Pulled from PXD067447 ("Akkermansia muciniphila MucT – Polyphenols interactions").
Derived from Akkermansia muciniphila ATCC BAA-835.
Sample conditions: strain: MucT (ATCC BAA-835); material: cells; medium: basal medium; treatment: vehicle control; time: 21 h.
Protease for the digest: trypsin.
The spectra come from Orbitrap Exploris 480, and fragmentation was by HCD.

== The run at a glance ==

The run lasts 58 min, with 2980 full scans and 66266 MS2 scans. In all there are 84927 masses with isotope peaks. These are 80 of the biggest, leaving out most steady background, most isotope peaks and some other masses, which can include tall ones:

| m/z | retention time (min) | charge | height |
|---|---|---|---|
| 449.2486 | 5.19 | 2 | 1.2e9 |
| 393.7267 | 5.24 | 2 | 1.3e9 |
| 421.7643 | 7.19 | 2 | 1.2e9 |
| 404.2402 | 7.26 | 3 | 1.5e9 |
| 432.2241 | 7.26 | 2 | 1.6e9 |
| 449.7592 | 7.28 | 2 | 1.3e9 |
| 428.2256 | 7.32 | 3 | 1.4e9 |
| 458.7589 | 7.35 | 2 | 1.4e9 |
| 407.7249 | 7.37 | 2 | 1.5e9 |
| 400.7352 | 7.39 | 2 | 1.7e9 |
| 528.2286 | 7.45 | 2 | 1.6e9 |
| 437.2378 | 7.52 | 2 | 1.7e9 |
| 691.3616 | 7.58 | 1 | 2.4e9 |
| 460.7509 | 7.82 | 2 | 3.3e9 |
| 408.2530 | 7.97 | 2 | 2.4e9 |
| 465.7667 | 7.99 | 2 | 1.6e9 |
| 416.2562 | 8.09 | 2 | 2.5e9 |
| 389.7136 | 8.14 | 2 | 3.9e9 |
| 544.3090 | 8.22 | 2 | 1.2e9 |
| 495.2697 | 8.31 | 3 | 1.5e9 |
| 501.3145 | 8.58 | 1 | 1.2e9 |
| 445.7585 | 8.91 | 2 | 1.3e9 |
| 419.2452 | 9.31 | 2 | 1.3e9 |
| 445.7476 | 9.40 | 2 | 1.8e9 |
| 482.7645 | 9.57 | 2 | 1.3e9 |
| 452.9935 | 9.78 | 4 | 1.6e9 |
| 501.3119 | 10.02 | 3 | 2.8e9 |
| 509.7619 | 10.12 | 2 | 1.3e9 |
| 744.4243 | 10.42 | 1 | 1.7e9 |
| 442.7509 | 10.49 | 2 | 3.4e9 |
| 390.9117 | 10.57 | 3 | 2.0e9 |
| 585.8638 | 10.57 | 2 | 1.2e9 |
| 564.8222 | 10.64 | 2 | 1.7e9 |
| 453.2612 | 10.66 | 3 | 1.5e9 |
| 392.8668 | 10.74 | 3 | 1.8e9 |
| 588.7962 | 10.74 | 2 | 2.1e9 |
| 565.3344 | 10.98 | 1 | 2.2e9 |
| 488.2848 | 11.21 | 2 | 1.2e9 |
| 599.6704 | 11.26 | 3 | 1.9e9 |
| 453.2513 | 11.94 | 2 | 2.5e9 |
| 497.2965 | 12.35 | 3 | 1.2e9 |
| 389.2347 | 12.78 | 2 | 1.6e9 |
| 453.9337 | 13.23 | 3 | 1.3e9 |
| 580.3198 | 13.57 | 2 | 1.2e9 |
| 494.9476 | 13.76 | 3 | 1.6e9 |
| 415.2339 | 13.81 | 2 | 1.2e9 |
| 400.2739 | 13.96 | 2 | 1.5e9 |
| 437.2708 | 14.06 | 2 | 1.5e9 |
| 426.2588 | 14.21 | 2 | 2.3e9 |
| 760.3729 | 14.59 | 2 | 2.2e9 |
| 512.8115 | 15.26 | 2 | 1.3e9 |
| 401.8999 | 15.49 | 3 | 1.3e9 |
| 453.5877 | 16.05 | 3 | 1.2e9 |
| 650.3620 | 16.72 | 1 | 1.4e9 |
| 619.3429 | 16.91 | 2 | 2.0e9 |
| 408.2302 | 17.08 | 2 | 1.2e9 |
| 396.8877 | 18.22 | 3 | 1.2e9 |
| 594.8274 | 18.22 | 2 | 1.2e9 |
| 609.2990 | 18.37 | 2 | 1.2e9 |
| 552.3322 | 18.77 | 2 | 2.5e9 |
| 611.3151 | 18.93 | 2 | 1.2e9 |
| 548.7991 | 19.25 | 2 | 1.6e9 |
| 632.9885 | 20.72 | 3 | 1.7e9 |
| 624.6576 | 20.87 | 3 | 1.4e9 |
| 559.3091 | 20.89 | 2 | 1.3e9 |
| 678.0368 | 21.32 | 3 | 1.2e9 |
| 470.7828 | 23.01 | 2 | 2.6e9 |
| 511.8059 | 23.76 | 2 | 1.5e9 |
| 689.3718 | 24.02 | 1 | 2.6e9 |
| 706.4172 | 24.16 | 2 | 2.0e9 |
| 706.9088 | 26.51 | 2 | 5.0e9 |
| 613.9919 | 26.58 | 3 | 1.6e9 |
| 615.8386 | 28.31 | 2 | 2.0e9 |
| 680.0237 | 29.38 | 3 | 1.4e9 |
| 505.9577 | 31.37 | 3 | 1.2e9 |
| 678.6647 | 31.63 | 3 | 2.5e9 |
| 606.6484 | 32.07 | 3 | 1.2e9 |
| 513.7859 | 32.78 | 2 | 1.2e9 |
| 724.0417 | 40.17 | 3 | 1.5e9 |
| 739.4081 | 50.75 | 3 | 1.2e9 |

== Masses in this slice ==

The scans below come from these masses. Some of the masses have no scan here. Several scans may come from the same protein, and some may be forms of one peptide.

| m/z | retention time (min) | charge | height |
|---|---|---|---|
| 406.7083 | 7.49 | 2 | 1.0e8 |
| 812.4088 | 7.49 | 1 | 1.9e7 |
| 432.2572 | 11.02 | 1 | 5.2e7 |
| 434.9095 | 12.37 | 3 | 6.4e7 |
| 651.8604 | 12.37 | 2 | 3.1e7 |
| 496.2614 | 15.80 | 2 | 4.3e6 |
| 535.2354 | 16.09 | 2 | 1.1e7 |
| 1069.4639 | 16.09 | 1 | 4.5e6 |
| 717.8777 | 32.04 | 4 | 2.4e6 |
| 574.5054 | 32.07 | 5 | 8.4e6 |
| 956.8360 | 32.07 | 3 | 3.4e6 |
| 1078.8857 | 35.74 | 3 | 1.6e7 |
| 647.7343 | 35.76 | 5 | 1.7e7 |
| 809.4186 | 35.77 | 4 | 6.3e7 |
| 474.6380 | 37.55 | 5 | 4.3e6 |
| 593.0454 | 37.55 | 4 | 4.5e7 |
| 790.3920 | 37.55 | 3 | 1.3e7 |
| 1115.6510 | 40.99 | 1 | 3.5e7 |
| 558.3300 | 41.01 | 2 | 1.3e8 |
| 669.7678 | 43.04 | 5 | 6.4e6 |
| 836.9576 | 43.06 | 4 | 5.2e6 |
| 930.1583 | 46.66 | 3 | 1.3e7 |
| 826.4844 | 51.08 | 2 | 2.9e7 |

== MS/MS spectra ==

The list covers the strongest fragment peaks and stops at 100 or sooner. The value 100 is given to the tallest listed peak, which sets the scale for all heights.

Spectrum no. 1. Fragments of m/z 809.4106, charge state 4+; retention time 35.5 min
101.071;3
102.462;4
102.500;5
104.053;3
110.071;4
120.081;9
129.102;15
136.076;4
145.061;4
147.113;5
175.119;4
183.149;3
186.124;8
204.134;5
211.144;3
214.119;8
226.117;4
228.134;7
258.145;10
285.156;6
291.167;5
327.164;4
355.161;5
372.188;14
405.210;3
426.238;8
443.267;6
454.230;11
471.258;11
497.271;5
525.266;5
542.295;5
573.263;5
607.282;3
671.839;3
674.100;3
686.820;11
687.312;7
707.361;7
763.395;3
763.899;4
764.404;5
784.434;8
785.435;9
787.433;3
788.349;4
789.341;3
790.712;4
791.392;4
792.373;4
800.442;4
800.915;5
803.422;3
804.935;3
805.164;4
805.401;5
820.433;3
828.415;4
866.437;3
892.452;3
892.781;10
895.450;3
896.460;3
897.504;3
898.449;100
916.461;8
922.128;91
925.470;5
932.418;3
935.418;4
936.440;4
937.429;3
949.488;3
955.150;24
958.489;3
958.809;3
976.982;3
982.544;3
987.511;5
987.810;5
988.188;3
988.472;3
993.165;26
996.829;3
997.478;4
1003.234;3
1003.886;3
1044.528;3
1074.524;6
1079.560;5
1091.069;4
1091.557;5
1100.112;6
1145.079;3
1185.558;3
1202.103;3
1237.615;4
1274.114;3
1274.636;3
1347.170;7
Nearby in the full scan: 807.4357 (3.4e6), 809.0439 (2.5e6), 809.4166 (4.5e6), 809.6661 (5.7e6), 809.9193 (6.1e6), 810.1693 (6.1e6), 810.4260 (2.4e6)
Top candidate: SGLNVAPIITHRLPYTEFREGFEAMNSGK
Posterior probability: 90%
Annotation:
104.053,imm. M
110.071,imm. H
120.081,imm. F
129.102,y1-H2O
136.076,imm. Y
145.061,b2
147.113,y1
183.149,int PI-CO
186.124,y2-H2O
204.134,y2
211.144,int PI
214.119,int NV
228.134,int LN
258.145,b3
285.156,int GLN
291.167,y3
355.161,b4-NH3
372.188,b4
405.210,y4
454.230,b5-NH3
471.258,b5
525.266,b6-NH3
542.295,b6
607.282,y6
686.820,y12++
790.712,y20+++
805.164,p-NH3++++
828.415,y21+++
898.449,y23+++
922.128,y24+++
955.150,y25+++
988.472,y17++
993.165,y26+++
1185.558,y20++
1347.170,y23++
Apparently also in the isolation window: SDDHLTLLGSQSSFFTNPDDAR, 3+, precursor 808.38. Ions: y1 175.119, y5 573.263, y7 788.349, b8 895.450, y8 935.418

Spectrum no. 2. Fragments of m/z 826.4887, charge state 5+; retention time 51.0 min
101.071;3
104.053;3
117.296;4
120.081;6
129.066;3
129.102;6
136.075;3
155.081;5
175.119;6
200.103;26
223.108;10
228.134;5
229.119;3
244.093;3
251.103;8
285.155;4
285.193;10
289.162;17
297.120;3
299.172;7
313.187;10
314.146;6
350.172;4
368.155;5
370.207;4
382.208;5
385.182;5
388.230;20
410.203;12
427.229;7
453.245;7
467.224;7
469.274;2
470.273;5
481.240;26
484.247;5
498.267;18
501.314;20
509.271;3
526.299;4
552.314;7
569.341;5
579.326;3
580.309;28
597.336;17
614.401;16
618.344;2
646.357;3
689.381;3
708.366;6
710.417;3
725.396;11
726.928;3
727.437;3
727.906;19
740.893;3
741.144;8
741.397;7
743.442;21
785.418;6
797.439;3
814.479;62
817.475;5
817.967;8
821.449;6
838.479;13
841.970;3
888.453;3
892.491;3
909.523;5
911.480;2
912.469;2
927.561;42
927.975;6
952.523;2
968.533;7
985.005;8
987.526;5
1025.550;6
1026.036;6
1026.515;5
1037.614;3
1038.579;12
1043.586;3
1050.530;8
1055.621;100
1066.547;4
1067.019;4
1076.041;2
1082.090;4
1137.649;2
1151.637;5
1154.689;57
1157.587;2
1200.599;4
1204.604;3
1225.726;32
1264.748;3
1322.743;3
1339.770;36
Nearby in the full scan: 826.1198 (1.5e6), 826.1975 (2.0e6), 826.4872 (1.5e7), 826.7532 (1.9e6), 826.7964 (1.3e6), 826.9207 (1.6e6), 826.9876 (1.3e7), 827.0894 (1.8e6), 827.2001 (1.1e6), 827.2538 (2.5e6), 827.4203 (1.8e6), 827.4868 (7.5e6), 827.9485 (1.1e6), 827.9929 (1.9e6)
Top candidate: no peptide assigned
A peptide near this m/z would explain some peaks: GAALNAVQIAELLVNR, 2+, precursor 826.49. Ions: b2 129.066, y1 175.119, b3 200.103, y2 289.162, b4 313.187, y3 388.230, b5 427.229, b6 498.267, y4 501.314, b7 597.336, y5 614.401, b8 725.396, y6 743.442, y7 814.479, b9 838.479, y8 927.561, y9 1055.621, b12 1151.637, y10 1154.689, y11 1225.726, y12 1339.770

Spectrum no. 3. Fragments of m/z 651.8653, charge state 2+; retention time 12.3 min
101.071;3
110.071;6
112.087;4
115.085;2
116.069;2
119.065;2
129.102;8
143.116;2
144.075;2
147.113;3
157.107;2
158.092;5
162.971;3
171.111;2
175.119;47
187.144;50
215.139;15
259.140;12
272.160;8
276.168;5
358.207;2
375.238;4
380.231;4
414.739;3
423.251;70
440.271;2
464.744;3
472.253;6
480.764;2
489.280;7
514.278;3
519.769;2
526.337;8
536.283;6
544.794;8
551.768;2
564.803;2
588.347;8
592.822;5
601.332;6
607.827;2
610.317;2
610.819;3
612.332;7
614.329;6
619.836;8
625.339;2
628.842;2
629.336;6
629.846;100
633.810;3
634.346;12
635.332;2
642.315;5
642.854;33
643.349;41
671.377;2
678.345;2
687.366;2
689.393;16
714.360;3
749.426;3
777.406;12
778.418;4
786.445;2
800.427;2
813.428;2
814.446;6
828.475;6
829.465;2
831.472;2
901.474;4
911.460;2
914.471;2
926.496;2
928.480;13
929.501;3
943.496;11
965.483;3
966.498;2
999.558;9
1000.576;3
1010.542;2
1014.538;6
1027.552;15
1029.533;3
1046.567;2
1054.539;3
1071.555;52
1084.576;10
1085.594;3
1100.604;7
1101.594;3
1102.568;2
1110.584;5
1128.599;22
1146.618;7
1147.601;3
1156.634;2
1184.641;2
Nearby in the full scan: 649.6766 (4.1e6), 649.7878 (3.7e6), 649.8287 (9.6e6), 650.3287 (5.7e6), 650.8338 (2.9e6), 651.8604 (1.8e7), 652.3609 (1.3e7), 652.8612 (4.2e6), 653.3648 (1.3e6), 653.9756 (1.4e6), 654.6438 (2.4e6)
Top candidate: TLGADRTVNVTR
Posterior probability: 90%
Annotation:
112.087,imm. R-NH3
143.116,int LG-CO
157.107,y1-H2O
158.092,y1-NH3
171.111,int LG
175.119,y1
187.144,a2
215.139,b2
259.140,y2-NH3
272.160,b3
276.168,y2
358.207,y3-NH3
375.238,y3
414.739,y7-NH3++
423.251,y7++
464.744,b9++
472.253,y4-NH3
480.764,y8++
489.280,y4
514.278,b10++
536.283,y10-NH3++
544.794,y10++
564.803,b11++
588.347,y5
592.822,y11-NH3++
601.332,y11++
614.329,b6
642.854,p-H2O++
643.349,p-NH3++
671.377,y6-H2O
689.393,y6
786.445,a8
814.446,b8
828.475,y7-NH3
911.460,b9-NH3
928.480,b9
943.496,y8-NH3
999.558,a10
1014.538,y9-NH3
1027.552,b10
1071.555,y10-NH3
1100.604,a11
1110.584,b11-H2O
1128.599,b11
1184.641,y11-NH3

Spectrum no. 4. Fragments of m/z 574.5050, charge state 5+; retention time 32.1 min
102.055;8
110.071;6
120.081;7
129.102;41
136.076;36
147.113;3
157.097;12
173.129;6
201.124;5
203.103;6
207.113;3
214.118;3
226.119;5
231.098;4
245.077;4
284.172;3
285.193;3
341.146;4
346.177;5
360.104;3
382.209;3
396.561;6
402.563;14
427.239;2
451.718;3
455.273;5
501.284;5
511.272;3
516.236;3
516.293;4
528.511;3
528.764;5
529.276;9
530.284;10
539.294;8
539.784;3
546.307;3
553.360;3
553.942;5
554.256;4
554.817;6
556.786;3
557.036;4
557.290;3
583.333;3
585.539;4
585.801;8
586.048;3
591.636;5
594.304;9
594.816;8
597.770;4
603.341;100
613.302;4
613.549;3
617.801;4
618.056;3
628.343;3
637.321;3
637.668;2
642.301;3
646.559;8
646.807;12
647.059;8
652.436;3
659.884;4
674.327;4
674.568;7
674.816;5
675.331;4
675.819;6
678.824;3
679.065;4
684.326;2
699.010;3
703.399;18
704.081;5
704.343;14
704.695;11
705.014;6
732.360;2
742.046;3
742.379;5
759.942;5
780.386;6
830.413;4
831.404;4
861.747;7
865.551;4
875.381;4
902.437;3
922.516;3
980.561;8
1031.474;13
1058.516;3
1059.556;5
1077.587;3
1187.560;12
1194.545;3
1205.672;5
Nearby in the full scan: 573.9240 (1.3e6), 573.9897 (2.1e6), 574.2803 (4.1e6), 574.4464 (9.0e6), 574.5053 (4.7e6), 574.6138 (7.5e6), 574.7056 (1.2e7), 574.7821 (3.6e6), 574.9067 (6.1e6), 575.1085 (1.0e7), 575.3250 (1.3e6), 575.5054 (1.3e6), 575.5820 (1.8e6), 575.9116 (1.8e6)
Top candidate: GVGVNRPGCFAEYLSIPQDNVVRIHK
Posterior probability: 99%
Annotation:
102.055,imm. E
110.071,imm. H
120.081,imm. F
129.102,a2
136.076,imm. Y
147.113,y1
157.097,b2
173.129,int LS-CO
201.124,int LS
214.118,b3
226.119,int PQ
284.172,y2
341.146,int PQD
402.563,y10+++
427.239,int GVNR
546.307,y9-NH3++
553.360,y4
554.256,int PQDNV
554.817,y9++
583.333,b6
603.341,y10++
659.884,y11++
675.819,b13++
703.399,y12++
732.360,b14++
759.942,y13++
980.561,y8
1058.516,b11
1187.560,b12
1205.672,y10

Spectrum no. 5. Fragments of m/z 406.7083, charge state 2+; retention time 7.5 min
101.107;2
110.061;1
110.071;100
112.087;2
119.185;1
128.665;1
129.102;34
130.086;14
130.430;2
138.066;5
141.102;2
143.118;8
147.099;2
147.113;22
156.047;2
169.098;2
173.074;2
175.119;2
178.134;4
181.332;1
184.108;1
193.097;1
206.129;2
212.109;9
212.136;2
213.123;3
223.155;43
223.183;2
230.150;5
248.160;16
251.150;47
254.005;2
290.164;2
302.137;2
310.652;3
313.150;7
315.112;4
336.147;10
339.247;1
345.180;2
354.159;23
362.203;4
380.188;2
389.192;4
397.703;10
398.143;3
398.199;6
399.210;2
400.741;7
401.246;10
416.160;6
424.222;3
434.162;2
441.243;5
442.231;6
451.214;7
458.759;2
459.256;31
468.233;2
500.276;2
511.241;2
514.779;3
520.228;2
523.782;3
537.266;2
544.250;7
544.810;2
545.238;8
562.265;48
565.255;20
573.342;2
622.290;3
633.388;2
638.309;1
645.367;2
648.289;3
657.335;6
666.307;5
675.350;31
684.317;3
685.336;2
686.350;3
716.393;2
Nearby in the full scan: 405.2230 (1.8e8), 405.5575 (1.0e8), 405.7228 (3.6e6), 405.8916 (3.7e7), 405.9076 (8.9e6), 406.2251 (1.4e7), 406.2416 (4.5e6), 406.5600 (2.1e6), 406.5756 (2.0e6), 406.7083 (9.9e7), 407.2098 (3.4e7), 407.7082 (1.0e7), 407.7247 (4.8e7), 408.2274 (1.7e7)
Top candidate: HLCPNTK
Posterior probability: 99%
Annotation:
101.107,imm. K
110.071,imm. H
129.102,y1-H2O
130.086,y1-NH3
147.113,y1
223.155,a2
230.150,y2-H2O
248.160,y2
251.150,b2
313.150,int PNT
315.112,int CPN
336.147,b3-H2O
345.180,y3-NH3
354.159,b3
362.203,y3
397.703,p-H2O++
416.160,int CPNT
441.243,y4-H2O
442.231,y4-NH3
451.214,b4
459.256,y4
544.250,y5-H2O
545.238,y5-NH3
562.265,y5
565.255,b5
638.309,a6
648.289,b6-H2O
657.335,y6-H2O
666.307,b6
675.350,y6

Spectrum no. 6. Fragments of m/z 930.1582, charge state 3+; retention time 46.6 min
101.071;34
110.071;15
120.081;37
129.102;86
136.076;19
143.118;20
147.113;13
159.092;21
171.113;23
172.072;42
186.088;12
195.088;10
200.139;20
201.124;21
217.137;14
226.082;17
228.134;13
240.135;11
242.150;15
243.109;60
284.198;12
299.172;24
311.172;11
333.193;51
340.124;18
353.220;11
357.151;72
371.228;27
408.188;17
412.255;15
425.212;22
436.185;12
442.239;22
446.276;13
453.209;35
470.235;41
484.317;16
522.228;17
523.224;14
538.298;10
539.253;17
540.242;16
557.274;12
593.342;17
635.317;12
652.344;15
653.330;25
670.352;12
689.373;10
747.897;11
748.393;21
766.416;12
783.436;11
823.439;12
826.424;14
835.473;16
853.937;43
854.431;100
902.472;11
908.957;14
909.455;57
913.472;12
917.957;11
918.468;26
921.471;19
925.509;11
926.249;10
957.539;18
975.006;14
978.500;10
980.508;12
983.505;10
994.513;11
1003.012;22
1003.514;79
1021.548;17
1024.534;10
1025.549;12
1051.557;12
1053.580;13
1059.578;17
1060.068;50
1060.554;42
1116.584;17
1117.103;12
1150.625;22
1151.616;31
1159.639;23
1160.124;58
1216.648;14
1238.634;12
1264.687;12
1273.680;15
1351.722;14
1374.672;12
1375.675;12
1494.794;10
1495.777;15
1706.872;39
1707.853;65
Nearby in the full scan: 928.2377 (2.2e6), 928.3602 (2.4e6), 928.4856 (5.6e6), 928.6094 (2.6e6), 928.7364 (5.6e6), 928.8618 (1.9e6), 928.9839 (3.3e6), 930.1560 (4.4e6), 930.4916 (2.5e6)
Top candidate: NGANISLLGIQ[+0.9840]PDGSSIEWNKFIWK
Posterior probability: 60%
Other contenders: something else [40%]
Annotation:
120.081,imm. F
129.102,y1-H2O
143.118,int LG-CO
147.113,y1
159.092,imm. W
171.113,int LG
172.072,b2
186.088,int AN
200.139,int NI-CO
201.124,int IS
226.082,b3-NH3
228.134,int NI
243.109,b3
284.198,int LLG
299.172,int ANI
333.193,y2
340.124,b4-NH3
357.151,b4
371.228,int SLLG
442.239,a5
446.276,y3
453.209,b5-NH3
470.235,b5
539.253,b6-H2O
540.242,b6-NH3
557.274,b6
593.342,y4
652.344,b7-H2O
653.330,b7-NH3
670.352,b7
747.897,y12++
766.416,b8-NH3
783.436,b8
823.439,b9-NH3
835.473,y6
853.937,y14++
909.455,y15-H2O++
918.468,y15++
975.006,y16++
994.513,y17-H2O++
1003.514,y17++
1021.548,y7
1060.068,y18++
1116.584,y19++
1150.625,y8
1160.124,y20++
1216.648,y21++
1264.687,y22-H2O++
1273.680,y22++
1494.794,y12
1706.872,y14

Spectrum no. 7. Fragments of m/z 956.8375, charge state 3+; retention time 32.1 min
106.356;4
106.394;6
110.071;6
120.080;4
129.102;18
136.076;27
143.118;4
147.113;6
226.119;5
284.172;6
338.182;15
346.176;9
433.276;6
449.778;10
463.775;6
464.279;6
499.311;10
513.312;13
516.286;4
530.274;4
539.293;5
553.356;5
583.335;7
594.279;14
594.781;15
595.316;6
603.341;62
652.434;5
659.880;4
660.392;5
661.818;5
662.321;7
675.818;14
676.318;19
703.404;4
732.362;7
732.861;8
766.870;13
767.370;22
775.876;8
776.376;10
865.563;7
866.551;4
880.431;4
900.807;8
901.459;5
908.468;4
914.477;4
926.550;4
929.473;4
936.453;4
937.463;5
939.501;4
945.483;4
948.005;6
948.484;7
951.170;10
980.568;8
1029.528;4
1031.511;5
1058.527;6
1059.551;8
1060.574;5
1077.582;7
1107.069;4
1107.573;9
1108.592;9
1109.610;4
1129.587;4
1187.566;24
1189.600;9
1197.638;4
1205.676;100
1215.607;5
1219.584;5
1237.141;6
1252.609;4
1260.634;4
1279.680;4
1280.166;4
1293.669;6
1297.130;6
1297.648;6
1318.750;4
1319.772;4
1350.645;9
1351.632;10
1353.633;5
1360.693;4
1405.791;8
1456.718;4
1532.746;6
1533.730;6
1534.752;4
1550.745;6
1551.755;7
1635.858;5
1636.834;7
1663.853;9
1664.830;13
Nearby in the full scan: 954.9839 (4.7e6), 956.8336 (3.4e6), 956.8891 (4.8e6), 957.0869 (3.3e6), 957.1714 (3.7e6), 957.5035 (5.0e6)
Same neutral mass as scan 4, at another charge and at about the same time. Shared peaks include that scan's y1, y2, y4, y8, y10, y10++, y11++ and y12++.
Top candidate: GVGVNRPGCFAEYLSIPQDNVVRIHK
Posterior probability: 99%
Annotation:
110.071,imm. H
120.080,imm. F
129.102,a2
136.076,imm. Y
147.113,y1
226.119,int PQ
284.172,y2
433.276,y7++
553.356,y4
583.335,b6
594.279,b12++
594.781,b12++ iso1
603.341,y10++
652.434,y5
659.880,y11++
675.818,b13++
676.318,b13++ iso1
703.404,y12++
732.362,b14++
732.861,b14++ iso1
766.870,b15-H2O++
767.370,b15-NH3++
775.876,b15++
776.376,b15++ iso1
936.453,b18-NH3++
951.170,p-NH3+++
980.568,y8
1058.527,b11
1187.566,b12
1205.676,y10
1318.750,y11
1350.645,b13
1405.791,y12
1532.746,b15-H2O
1533.730,b15-NH3
1550.745,b15
1551.755,b15 iso1
1663.853,b16

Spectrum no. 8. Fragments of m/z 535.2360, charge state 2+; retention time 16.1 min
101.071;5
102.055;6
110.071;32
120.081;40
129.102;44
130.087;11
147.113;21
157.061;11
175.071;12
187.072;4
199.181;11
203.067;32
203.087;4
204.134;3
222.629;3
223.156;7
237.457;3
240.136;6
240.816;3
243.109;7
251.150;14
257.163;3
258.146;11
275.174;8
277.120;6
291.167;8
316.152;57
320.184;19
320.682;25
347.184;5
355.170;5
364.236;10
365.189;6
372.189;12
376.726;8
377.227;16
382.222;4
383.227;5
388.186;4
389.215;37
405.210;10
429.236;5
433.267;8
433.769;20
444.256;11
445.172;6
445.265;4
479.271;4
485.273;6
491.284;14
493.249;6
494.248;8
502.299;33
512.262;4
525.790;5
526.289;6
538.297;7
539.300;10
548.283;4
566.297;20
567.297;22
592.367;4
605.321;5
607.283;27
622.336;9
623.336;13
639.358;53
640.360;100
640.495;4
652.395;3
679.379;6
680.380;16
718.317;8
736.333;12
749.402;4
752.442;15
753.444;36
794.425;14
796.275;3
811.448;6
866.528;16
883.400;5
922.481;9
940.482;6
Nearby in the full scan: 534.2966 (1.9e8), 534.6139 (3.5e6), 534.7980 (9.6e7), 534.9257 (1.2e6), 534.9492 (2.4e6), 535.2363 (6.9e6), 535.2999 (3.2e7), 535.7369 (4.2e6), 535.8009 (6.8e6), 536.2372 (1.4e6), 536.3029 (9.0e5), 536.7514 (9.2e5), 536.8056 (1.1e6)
Relative to scan 1, this peptide measures about 2165.16 Da lighter. Shared peaks include that scan's y1, y2, y3, y4 and y6.
Top candidate: EGFEAMNSGK
Posterior probability: 90%
Annotation:
102.055,a1
120.081,imm. F
129.102,y1-H2O
130.087,y1-NH3
147.113,y1
187.072,b2
204.134,y2
291.167,y3
388.186,y4-NH3
405.210,y4
445.172,b4-H2O
607.283,y6
718.317,y7-H2O
736.333,y7
883.400,y8
Apparently also in the isolation window: SDLIHINQK, 2+, precursor 534.30. Ions: b2 203.067, y2 275.174, b3 316.152, y3 389.215, b4 429.236, y4 502.299, b5 566.297, y5 639.358, b6 679.379, y6 752.442

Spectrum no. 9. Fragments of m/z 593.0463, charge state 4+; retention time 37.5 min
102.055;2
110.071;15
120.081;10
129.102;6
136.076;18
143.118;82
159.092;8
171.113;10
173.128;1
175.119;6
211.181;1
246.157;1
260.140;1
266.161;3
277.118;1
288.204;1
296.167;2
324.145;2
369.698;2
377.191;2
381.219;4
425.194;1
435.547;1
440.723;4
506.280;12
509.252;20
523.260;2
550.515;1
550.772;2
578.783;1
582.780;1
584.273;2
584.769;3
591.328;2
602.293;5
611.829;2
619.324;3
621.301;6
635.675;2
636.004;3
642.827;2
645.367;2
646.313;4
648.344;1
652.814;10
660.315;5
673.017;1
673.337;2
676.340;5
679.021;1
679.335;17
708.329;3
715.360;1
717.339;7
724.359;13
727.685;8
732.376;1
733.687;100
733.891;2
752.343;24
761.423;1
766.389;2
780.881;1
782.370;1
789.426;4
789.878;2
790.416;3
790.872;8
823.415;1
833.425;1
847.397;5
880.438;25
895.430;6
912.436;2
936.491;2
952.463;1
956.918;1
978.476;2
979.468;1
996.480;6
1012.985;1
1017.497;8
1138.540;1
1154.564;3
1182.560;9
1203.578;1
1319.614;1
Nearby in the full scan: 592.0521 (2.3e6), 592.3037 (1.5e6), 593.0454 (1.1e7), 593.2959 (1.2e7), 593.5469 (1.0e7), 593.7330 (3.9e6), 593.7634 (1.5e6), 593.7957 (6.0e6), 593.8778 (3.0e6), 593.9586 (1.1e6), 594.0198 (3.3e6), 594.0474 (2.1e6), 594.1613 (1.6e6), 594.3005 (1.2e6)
Top candidate: GIYGREIFETWHKMDSMIR
Posterior probability: 99%
Annotation:
102.055,imm. E
110.071,imm. H
120.081,imm. F
136.076,imm. Y
143.118,a2
159.092,imm. W
171.113,b2
175.119,y1
266.161,int HK
277.118,int FE
288.204,y2
324.145,int WH
377.191,int YGR
425.194,int TWH
435.547,y10+++
440.723,y7++
506.280,y4
509.252,y8++
550.515,y17++++
602.293,y9++
621.301,y5
648.344,a6
652.814,y10++
676.340,b6
679.335,y16+++
708.329,y11-H2O++
717.339,y11++
733.687,y17+++
752.343,y6
789.426,b7
790.872,y12++
880.438,y7
936.491,b8
1017.497,y8
1203.578,y9

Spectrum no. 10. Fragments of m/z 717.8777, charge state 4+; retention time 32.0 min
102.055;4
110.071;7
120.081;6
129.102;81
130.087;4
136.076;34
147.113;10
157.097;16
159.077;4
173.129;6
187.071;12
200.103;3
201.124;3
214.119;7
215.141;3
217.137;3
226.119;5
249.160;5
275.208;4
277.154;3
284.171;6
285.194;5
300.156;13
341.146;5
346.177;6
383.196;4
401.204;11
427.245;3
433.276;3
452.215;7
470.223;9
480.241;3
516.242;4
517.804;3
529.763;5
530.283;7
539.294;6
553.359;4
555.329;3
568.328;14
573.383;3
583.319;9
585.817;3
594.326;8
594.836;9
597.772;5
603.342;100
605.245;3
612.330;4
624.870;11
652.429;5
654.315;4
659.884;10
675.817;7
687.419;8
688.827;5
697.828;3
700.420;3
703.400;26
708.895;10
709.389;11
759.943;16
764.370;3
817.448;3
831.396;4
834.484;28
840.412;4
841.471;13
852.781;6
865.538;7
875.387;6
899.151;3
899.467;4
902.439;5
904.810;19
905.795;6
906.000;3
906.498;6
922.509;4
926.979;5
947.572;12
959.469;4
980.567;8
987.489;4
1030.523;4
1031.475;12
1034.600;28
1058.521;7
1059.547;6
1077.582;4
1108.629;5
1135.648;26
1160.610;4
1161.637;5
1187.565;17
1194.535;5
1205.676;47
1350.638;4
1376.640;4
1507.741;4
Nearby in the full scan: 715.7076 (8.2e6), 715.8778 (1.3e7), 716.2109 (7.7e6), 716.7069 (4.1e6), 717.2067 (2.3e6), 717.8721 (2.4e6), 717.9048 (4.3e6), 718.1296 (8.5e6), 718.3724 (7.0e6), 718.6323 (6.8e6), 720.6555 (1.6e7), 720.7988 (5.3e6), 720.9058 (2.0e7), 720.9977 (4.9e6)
The same neutral mass as scan 4, in a different charge state and at about the same time. Shared peaks include scan 4's y2, y4, y8, y10, y10++, y11++, y12++ and y13++.
Top candidate: GVGVNRPGCFAEYLSIPQDNVVRIHK
Posterior probability: 99%
Annotation:
102.055,imm. E
110.071,imm. H
120.081,imm. F
129.102,a2
130.087,y1-NH3
136.076,imm. Y
147.113,y1
157.097,b2
173.129,int LS-CO
201.124,int LS
214.119,b3
226.119,int PQ
249.160,int YL-CO
277.154,int YL
284.171,y2
341.146,int PQD
427.245,int GVNR
433.276,y7++
529.763,b11++
553.359,y4
594.836,y10-NH3++
603.342,y10++
652.429,y5
659.884,y11++
675.817,b13++
703.400,y12++
759.943,y13++
840.412,b9
841.471,y14++
852.781,y22+++
865.538,y7
904.810,y24+++
906.000,y15++
906.498,y15++ iso1
980.567,y8
987.489,b10
1030.523,a11
1058.521,b11
1108.629,y9
1187.565,b12
1205.676,y10
1350.638,b13

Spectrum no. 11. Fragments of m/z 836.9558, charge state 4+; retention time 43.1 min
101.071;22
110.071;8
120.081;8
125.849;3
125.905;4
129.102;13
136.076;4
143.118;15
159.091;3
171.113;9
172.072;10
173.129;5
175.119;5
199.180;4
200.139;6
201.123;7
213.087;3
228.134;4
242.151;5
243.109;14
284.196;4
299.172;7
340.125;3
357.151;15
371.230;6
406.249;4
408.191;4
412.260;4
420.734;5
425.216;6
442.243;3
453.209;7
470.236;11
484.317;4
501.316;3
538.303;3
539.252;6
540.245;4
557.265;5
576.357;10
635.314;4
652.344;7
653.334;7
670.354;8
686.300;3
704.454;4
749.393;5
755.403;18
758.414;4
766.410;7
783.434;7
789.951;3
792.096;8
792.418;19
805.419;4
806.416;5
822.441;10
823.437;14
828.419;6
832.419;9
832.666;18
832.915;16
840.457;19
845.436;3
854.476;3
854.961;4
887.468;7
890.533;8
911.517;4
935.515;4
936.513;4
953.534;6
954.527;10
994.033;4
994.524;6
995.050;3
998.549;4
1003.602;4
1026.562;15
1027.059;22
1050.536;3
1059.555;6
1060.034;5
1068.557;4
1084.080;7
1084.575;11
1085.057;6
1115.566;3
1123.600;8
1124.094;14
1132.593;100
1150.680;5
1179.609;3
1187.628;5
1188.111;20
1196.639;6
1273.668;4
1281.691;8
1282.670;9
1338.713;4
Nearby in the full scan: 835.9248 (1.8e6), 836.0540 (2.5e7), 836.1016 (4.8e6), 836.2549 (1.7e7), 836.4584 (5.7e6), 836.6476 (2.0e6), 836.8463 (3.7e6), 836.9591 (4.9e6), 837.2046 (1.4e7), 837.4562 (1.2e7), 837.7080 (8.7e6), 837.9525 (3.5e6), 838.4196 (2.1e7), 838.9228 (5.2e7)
Top candidate: NGANISLLGIQPDGSSIEWNKFIWKGLKMK
Posterior probability: 99%
Annotation:
101.071,imm. Q
120.081,imm. F
129.102,y1-H2O
143.118,int LG-CO
159.091,imm. W
171.113,int LG
172.072,b2
173.129,int IS-CO
200.139,int NI-CO
201.123,int IS
213.087,int PD
228.134,int NI
242.151,int IQ
243.109,b3
284.196,int LLG
299.172,int ANI
340.125,b4-NH3
357.151,b4
371.230,int SLLG
406.249,y3
442.243,a5
453.209,b5-NH3
470.236,b5
539.252,b6-H2O
540.245,b6-NH3
557.265,b6
576.357,y5
652.344,b7-H2O
653.334,b7-NH3
670.354,b7
704.454,y6
755.403,y19+++
766.410,b8-NH3
783.434,b8
789.951,y12++
822.441,b9-H2O
823.437,b9-NH3
840.457,b9
854.476,y13++
890.533,y7
935.515,b10-H2O
936.513,b10-NH3
953.534,b10
954.527,y15++
1003.602,y8
1026.562,y17++
1027.059,y17++ iso1
1084.080,y18++
1084.575,y18++ iso1
1123.600,y19-H2O++
1124.094,y19-NH3++
1132.593,y19++
1150.680,y9
1187.628,y20-H2O++
1188.111,y20-NH3++
1196.639,y20++
1281.691,y22++

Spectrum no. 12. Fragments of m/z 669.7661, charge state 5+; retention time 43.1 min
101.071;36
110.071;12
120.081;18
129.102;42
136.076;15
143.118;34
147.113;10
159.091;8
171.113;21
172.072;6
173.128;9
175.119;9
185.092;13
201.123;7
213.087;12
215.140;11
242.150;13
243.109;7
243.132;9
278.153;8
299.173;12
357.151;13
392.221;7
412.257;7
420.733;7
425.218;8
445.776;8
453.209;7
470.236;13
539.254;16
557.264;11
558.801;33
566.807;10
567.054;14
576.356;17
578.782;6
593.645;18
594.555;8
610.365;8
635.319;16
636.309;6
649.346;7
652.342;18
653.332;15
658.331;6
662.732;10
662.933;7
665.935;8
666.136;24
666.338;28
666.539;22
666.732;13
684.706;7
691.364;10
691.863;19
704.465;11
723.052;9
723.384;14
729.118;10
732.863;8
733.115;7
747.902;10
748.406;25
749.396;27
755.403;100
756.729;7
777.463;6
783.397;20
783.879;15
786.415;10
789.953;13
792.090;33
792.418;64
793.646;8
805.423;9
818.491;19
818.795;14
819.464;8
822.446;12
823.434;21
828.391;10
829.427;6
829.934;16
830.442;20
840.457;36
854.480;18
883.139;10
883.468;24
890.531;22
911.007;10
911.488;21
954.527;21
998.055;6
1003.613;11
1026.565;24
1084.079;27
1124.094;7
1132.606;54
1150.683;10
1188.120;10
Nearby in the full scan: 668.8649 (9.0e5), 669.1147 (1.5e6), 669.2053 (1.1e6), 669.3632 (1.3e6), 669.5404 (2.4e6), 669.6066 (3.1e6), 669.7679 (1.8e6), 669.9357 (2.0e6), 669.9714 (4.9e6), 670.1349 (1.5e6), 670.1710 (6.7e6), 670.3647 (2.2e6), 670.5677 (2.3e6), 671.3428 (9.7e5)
Same neutral mass as scan 11, in a different charge state and at about the same time. The peaks in common include that scan's y9, y12++, y13++, y15++, y17++, y18++, y19++ and y19+++.
Top candidate: NGANISLLGIQPDGSSIEWNKFIWKGLKMK
Posterior probability: 99%
Annotation:
101.071,imm. Q
120.081,imm. F
129.102,y1-H2O
147.113,y1
159.091,imm. W
172.072,b2
243.109,b3
278.153,y2
299.173,int ANI
357.151,b4
412.257,int LGIQ
453.209,b5-NH3
470.236,b5
539.254,b6-H2O
557.264,b6
576.356,y5
652.342,b7-H2O
653.332,b7-NH3
684.706,y17+++
723.052,y18+++
723.384,y18+++ iso1
755.403,y19+++
789.953,y12++
822.446,b9-H2O
823.434,b9-NH3
840.457,b9
854.480,y13++
890.531,y7
911.007,y14++
954.527,y15++
998.055,y16++
1003.613,y8
1026.565,y17++
1084.079,y18++
1124.094,y19-NH3++
1132.606,y19++
1150.683,y9
1188.120,y20-NH3++

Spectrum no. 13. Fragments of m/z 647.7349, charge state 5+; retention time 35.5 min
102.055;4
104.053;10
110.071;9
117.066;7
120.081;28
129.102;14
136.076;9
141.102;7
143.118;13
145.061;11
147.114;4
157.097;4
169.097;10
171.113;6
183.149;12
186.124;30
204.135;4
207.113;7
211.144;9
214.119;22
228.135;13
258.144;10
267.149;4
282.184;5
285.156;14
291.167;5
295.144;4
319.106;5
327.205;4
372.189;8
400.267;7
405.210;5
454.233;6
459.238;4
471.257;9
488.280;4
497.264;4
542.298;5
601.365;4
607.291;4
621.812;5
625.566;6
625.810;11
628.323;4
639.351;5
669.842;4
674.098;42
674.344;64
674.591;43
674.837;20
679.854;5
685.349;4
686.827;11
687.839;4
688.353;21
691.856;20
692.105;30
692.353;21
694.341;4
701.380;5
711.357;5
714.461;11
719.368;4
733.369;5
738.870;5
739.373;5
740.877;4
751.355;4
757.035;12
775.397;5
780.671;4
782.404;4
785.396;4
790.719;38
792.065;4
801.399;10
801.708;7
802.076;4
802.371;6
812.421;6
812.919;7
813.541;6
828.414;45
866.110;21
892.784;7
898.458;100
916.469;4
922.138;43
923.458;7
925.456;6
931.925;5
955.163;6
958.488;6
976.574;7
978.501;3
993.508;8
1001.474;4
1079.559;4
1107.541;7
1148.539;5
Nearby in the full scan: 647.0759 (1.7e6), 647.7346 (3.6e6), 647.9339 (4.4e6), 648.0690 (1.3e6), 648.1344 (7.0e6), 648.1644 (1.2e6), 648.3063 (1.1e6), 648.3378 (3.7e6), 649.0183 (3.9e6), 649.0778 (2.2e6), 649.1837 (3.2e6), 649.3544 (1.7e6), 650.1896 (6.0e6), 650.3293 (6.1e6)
Same neutral mass as scan 1, in a different charge state and at about the same time. Shared peaks include scan 1's y4, y6, y12++, y20+++, y21+++, y23+++, y24+++ and y25+++.
Top candidate: SGLNVAPIITHRLPYTEFREGFEAMNSGK
Posterior probability: 99%
Annotation:
102.055,imm. E
104.053,imm. M
110.071,imm. H
117.066,a2
120.081,imm. F
129.102,y1-H2O
136.076,imm. Y
145.061,b2
147.114,y1
186.124,y2-H2O
204.135,y2
258.144,b3
282.184,int API
285.156,int GLN
291.167,y3
295.144,y6-H2O++
327.205,int LNV
372.189,b4
405.210,y4
454.233,b5-NH3
471.257,b5
542.298,b6
607.291,y6
639.351,b7
686.827,y12++
711.357,y18+++
751.355,y13++
757.035,y19+++
790.719,y20+++
828.414,y21+++
866.110,y22+++
898.458,y23+++
922.138,y24+++
931.925,y16++
955.163,y25+++

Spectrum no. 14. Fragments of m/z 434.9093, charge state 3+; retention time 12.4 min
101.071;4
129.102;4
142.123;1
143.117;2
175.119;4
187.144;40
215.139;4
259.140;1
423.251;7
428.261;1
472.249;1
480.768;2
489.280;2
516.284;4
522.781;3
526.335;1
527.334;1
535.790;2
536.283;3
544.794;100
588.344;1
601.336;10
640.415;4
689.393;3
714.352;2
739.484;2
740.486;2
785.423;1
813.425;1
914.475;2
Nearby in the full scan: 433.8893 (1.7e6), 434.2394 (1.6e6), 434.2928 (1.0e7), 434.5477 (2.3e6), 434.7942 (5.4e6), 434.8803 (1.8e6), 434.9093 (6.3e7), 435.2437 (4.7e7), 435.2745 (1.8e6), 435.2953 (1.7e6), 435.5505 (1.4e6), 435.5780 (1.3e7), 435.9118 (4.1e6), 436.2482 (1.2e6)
Same neutral mass as scan 3, at another charge and at about the same time. Shared peaks include that scan's y1, y4, y5, y6, y7++, y8++, y10++ and y11++.
Top candidate: TLGADRTVNVTR
Posterior probability: 99%
Annotation:
175.119,y1
187.144,a2
215.139,b2
259.140,y2-NH3
423.251,y7++
472.249,y4-NH3
480.768,y8++
489.280,y4
516.284,y9++
535.790,y10-H2O++
536.283,y10-NH3++
544.794,y10++
588.344,y5
601.336,y11++
689.393,y6
Apparently also in the isolation window: KVIVVPGR, 2+, precursor 434.29. Ions: y4 428.261, y5 527.334, y6 640.415, y7 739.484

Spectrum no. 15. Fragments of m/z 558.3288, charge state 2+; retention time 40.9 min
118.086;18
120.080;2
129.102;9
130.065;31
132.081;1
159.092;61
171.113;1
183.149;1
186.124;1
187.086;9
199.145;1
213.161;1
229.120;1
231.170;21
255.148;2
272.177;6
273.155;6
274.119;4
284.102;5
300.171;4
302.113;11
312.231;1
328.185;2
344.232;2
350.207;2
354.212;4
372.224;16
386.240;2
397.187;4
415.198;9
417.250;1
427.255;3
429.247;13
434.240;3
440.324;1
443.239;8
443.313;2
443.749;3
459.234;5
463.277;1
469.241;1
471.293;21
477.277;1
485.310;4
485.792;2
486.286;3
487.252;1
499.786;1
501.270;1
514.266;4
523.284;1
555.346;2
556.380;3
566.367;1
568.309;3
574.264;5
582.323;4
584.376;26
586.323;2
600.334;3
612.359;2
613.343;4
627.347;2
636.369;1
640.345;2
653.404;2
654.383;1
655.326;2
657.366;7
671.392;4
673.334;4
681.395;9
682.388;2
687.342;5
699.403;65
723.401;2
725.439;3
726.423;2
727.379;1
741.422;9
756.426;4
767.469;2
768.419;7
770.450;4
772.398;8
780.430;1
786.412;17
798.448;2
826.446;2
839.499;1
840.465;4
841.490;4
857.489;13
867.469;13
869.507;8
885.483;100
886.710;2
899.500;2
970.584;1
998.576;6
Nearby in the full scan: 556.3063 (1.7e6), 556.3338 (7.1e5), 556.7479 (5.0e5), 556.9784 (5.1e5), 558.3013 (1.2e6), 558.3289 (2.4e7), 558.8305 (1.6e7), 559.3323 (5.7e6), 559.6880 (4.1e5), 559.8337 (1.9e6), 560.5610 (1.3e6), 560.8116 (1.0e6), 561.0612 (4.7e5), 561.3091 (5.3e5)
Top candidate: SGKVVLDWIV
Posterior probability: 99%
Annotation:
118.086,y1
159.092,imm. W
186.124,int GK
199.145,int VV
213.161,y2-H2O
229.120,int LD
231.170,y2
255.148,b3-H2O
272.177,int WI-CO
273.155,b3
274.119,int DW-CO
300.171,int WI
302.113,int DW
312.231,int VVL
328.185,int VLD
344.232,a4
350.207,b7++
354.212,b4-H2O
372.224,b4
415.198,int LDW
417.250,y3
427.255,int VVLD
434.240,b8-H2O++
440.324,int KVVL
471.293,b5
499.786,b9++
514.266,y4-H2O
556.380,a6
566.367,b6-H2O
584.376,b6
627.347,y5-H2O
681.395,b7-H2O
699.403,b7
726.423,y6-H2O
857.489,a8
867.469,b8-H2O
885.483,b8

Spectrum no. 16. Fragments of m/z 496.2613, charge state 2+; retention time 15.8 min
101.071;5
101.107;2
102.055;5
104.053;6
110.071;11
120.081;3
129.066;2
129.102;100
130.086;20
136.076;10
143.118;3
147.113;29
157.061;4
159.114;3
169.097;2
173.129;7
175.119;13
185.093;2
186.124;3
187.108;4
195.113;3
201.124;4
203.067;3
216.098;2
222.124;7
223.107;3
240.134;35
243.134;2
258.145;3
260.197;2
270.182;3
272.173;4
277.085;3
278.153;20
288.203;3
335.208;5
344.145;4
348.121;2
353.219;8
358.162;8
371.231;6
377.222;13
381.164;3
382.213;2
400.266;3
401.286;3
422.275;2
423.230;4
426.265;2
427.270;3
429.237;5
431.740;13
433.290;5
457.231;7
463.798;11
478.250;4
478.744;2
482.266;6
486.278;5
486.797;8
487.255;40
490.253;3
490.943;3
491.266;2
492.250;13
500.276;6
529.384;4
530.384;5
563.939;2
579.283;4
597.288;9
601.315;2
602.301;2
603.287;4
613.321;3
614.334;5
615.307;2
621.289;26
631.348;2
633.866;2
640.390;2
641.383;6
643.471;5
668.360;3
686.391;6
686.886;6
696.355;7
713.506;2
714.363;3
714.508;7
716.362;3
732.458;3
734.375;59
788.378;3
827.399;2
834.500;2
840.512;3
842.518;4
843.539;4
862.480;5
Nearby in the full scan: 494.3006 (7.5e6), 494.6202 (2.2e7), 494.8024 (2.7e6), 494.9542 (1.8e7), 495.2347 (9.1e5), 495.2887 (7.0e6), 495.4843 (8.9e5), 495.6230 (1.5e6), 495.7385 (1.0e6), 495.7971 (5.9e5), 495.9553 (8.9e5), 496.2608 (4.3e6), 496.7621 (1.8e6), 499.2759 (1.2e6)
Top candidate: EKLEDVMK
Posterior probability: 99%
Annotation:
101.107,imm. K
102.055,a1
104.053,imm. M
129.102,y1-H2O
130.086,y1-NH3
147.113,y1
240.134,b2-H2O
243.134,int LE
258.145,b2
278.153,y2
344.145,int EDV
353.219,b3-H2O
358.162,int LED
371.231,b3
377.222,y3
423.230,y7-NH3++
431.740,y7++
457.231,int LEDV
482.266,b4-H2O
487.255,p-H2O++
492.250,y4
500.276,b4
597.288,b5-H2O
603.287,y5-H2O
615.307,b5
621.289,y5
696.355,b6-H2O
714.363,b6
716.362,y6-H2O
734.375,y6
827.399,b7-H2O
862.480,y7

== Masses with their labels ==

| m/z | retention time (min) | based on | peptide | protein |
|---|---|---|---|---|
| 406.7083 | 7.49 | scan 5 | HLCPNTK | tdh |
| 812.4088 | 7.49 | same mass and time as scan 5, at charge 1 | HLCPNTK | tdh |
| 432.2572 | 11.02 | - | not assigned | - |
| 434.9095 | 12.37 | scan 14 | TLGADRTVNVTR | tdh |
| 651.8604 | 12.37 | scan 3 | TLGADRTVNVTR | tdh |
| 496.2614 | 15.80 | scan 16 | EKLEDVMK | tdh |
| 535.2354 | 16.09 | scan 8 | EGFEAMNSGK | tdh |
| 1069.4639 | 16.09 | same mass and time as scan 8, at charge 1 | EGFEAMNSGK | tdh |
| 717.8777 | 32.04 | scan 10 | GVGVNRPGCFAEYLSIPQDNVVRIHK | tdh |
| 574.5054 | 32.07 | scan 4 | GVGVNRPGCFAEYLSIPQDNVVRIHK | tdh |
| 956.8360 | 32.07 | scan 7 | GVGVNRPGCFAEYLSIPQDNVVRIHK | tdh |
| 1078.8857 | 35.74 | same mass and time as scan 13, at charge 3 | SGLNVAPIITHRLPYTEFREGFEAMNSGK | tdh |
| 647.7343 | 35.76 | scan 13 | SGLNVAPIITHRLPYTEFREGFEAMNSGK | tdh |
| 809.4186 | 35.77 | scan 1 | SGLNVAPIITHRLPYTEFREGFEAMNSGK | tdh |
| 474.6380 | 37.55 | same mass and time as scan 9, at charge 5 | GIYGREIFETWHKMDSMIR | tdh |
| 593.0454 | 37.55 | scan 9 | GIYGREIFETWHKMDSMIR | tdh |
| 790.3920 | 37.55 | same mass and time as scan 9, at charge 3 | GIYGREIFETWHKMDSMIR | tdh |
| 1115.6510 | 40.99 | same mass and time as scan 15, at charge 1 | SGKVVLDWIV | tdh |
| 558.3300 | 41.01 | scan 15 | SGKVVLDWIV | tdh |
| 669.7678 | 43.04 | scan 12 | NGANISLLGIQPDGSSIEWNKFIWKGLKMK | tdh |
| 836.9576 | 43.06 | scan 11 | NGANISLLGIQPDGSSIEWNKFIWKGLKMK | tdh |
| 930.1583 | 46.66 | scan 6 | NGANISLLGIQ[+0.9840]PDGSSIEWNKFIWK (uncertain) | tdh, if the peptide is right |
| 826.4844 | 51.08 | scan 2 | not assigned | - |

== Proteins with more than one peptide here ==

- Scans 1, 3, 4, 5, 7, 8, 9, 10, 11, 12, 13, 14, 15 and 16: 9 peptides of L-threonine 3-dehydrogenase (tdh, B2UMC7). These scans cover residues 108-140, 209-228 and 258-345 of its 345 residues. Scan 6 may belong here too.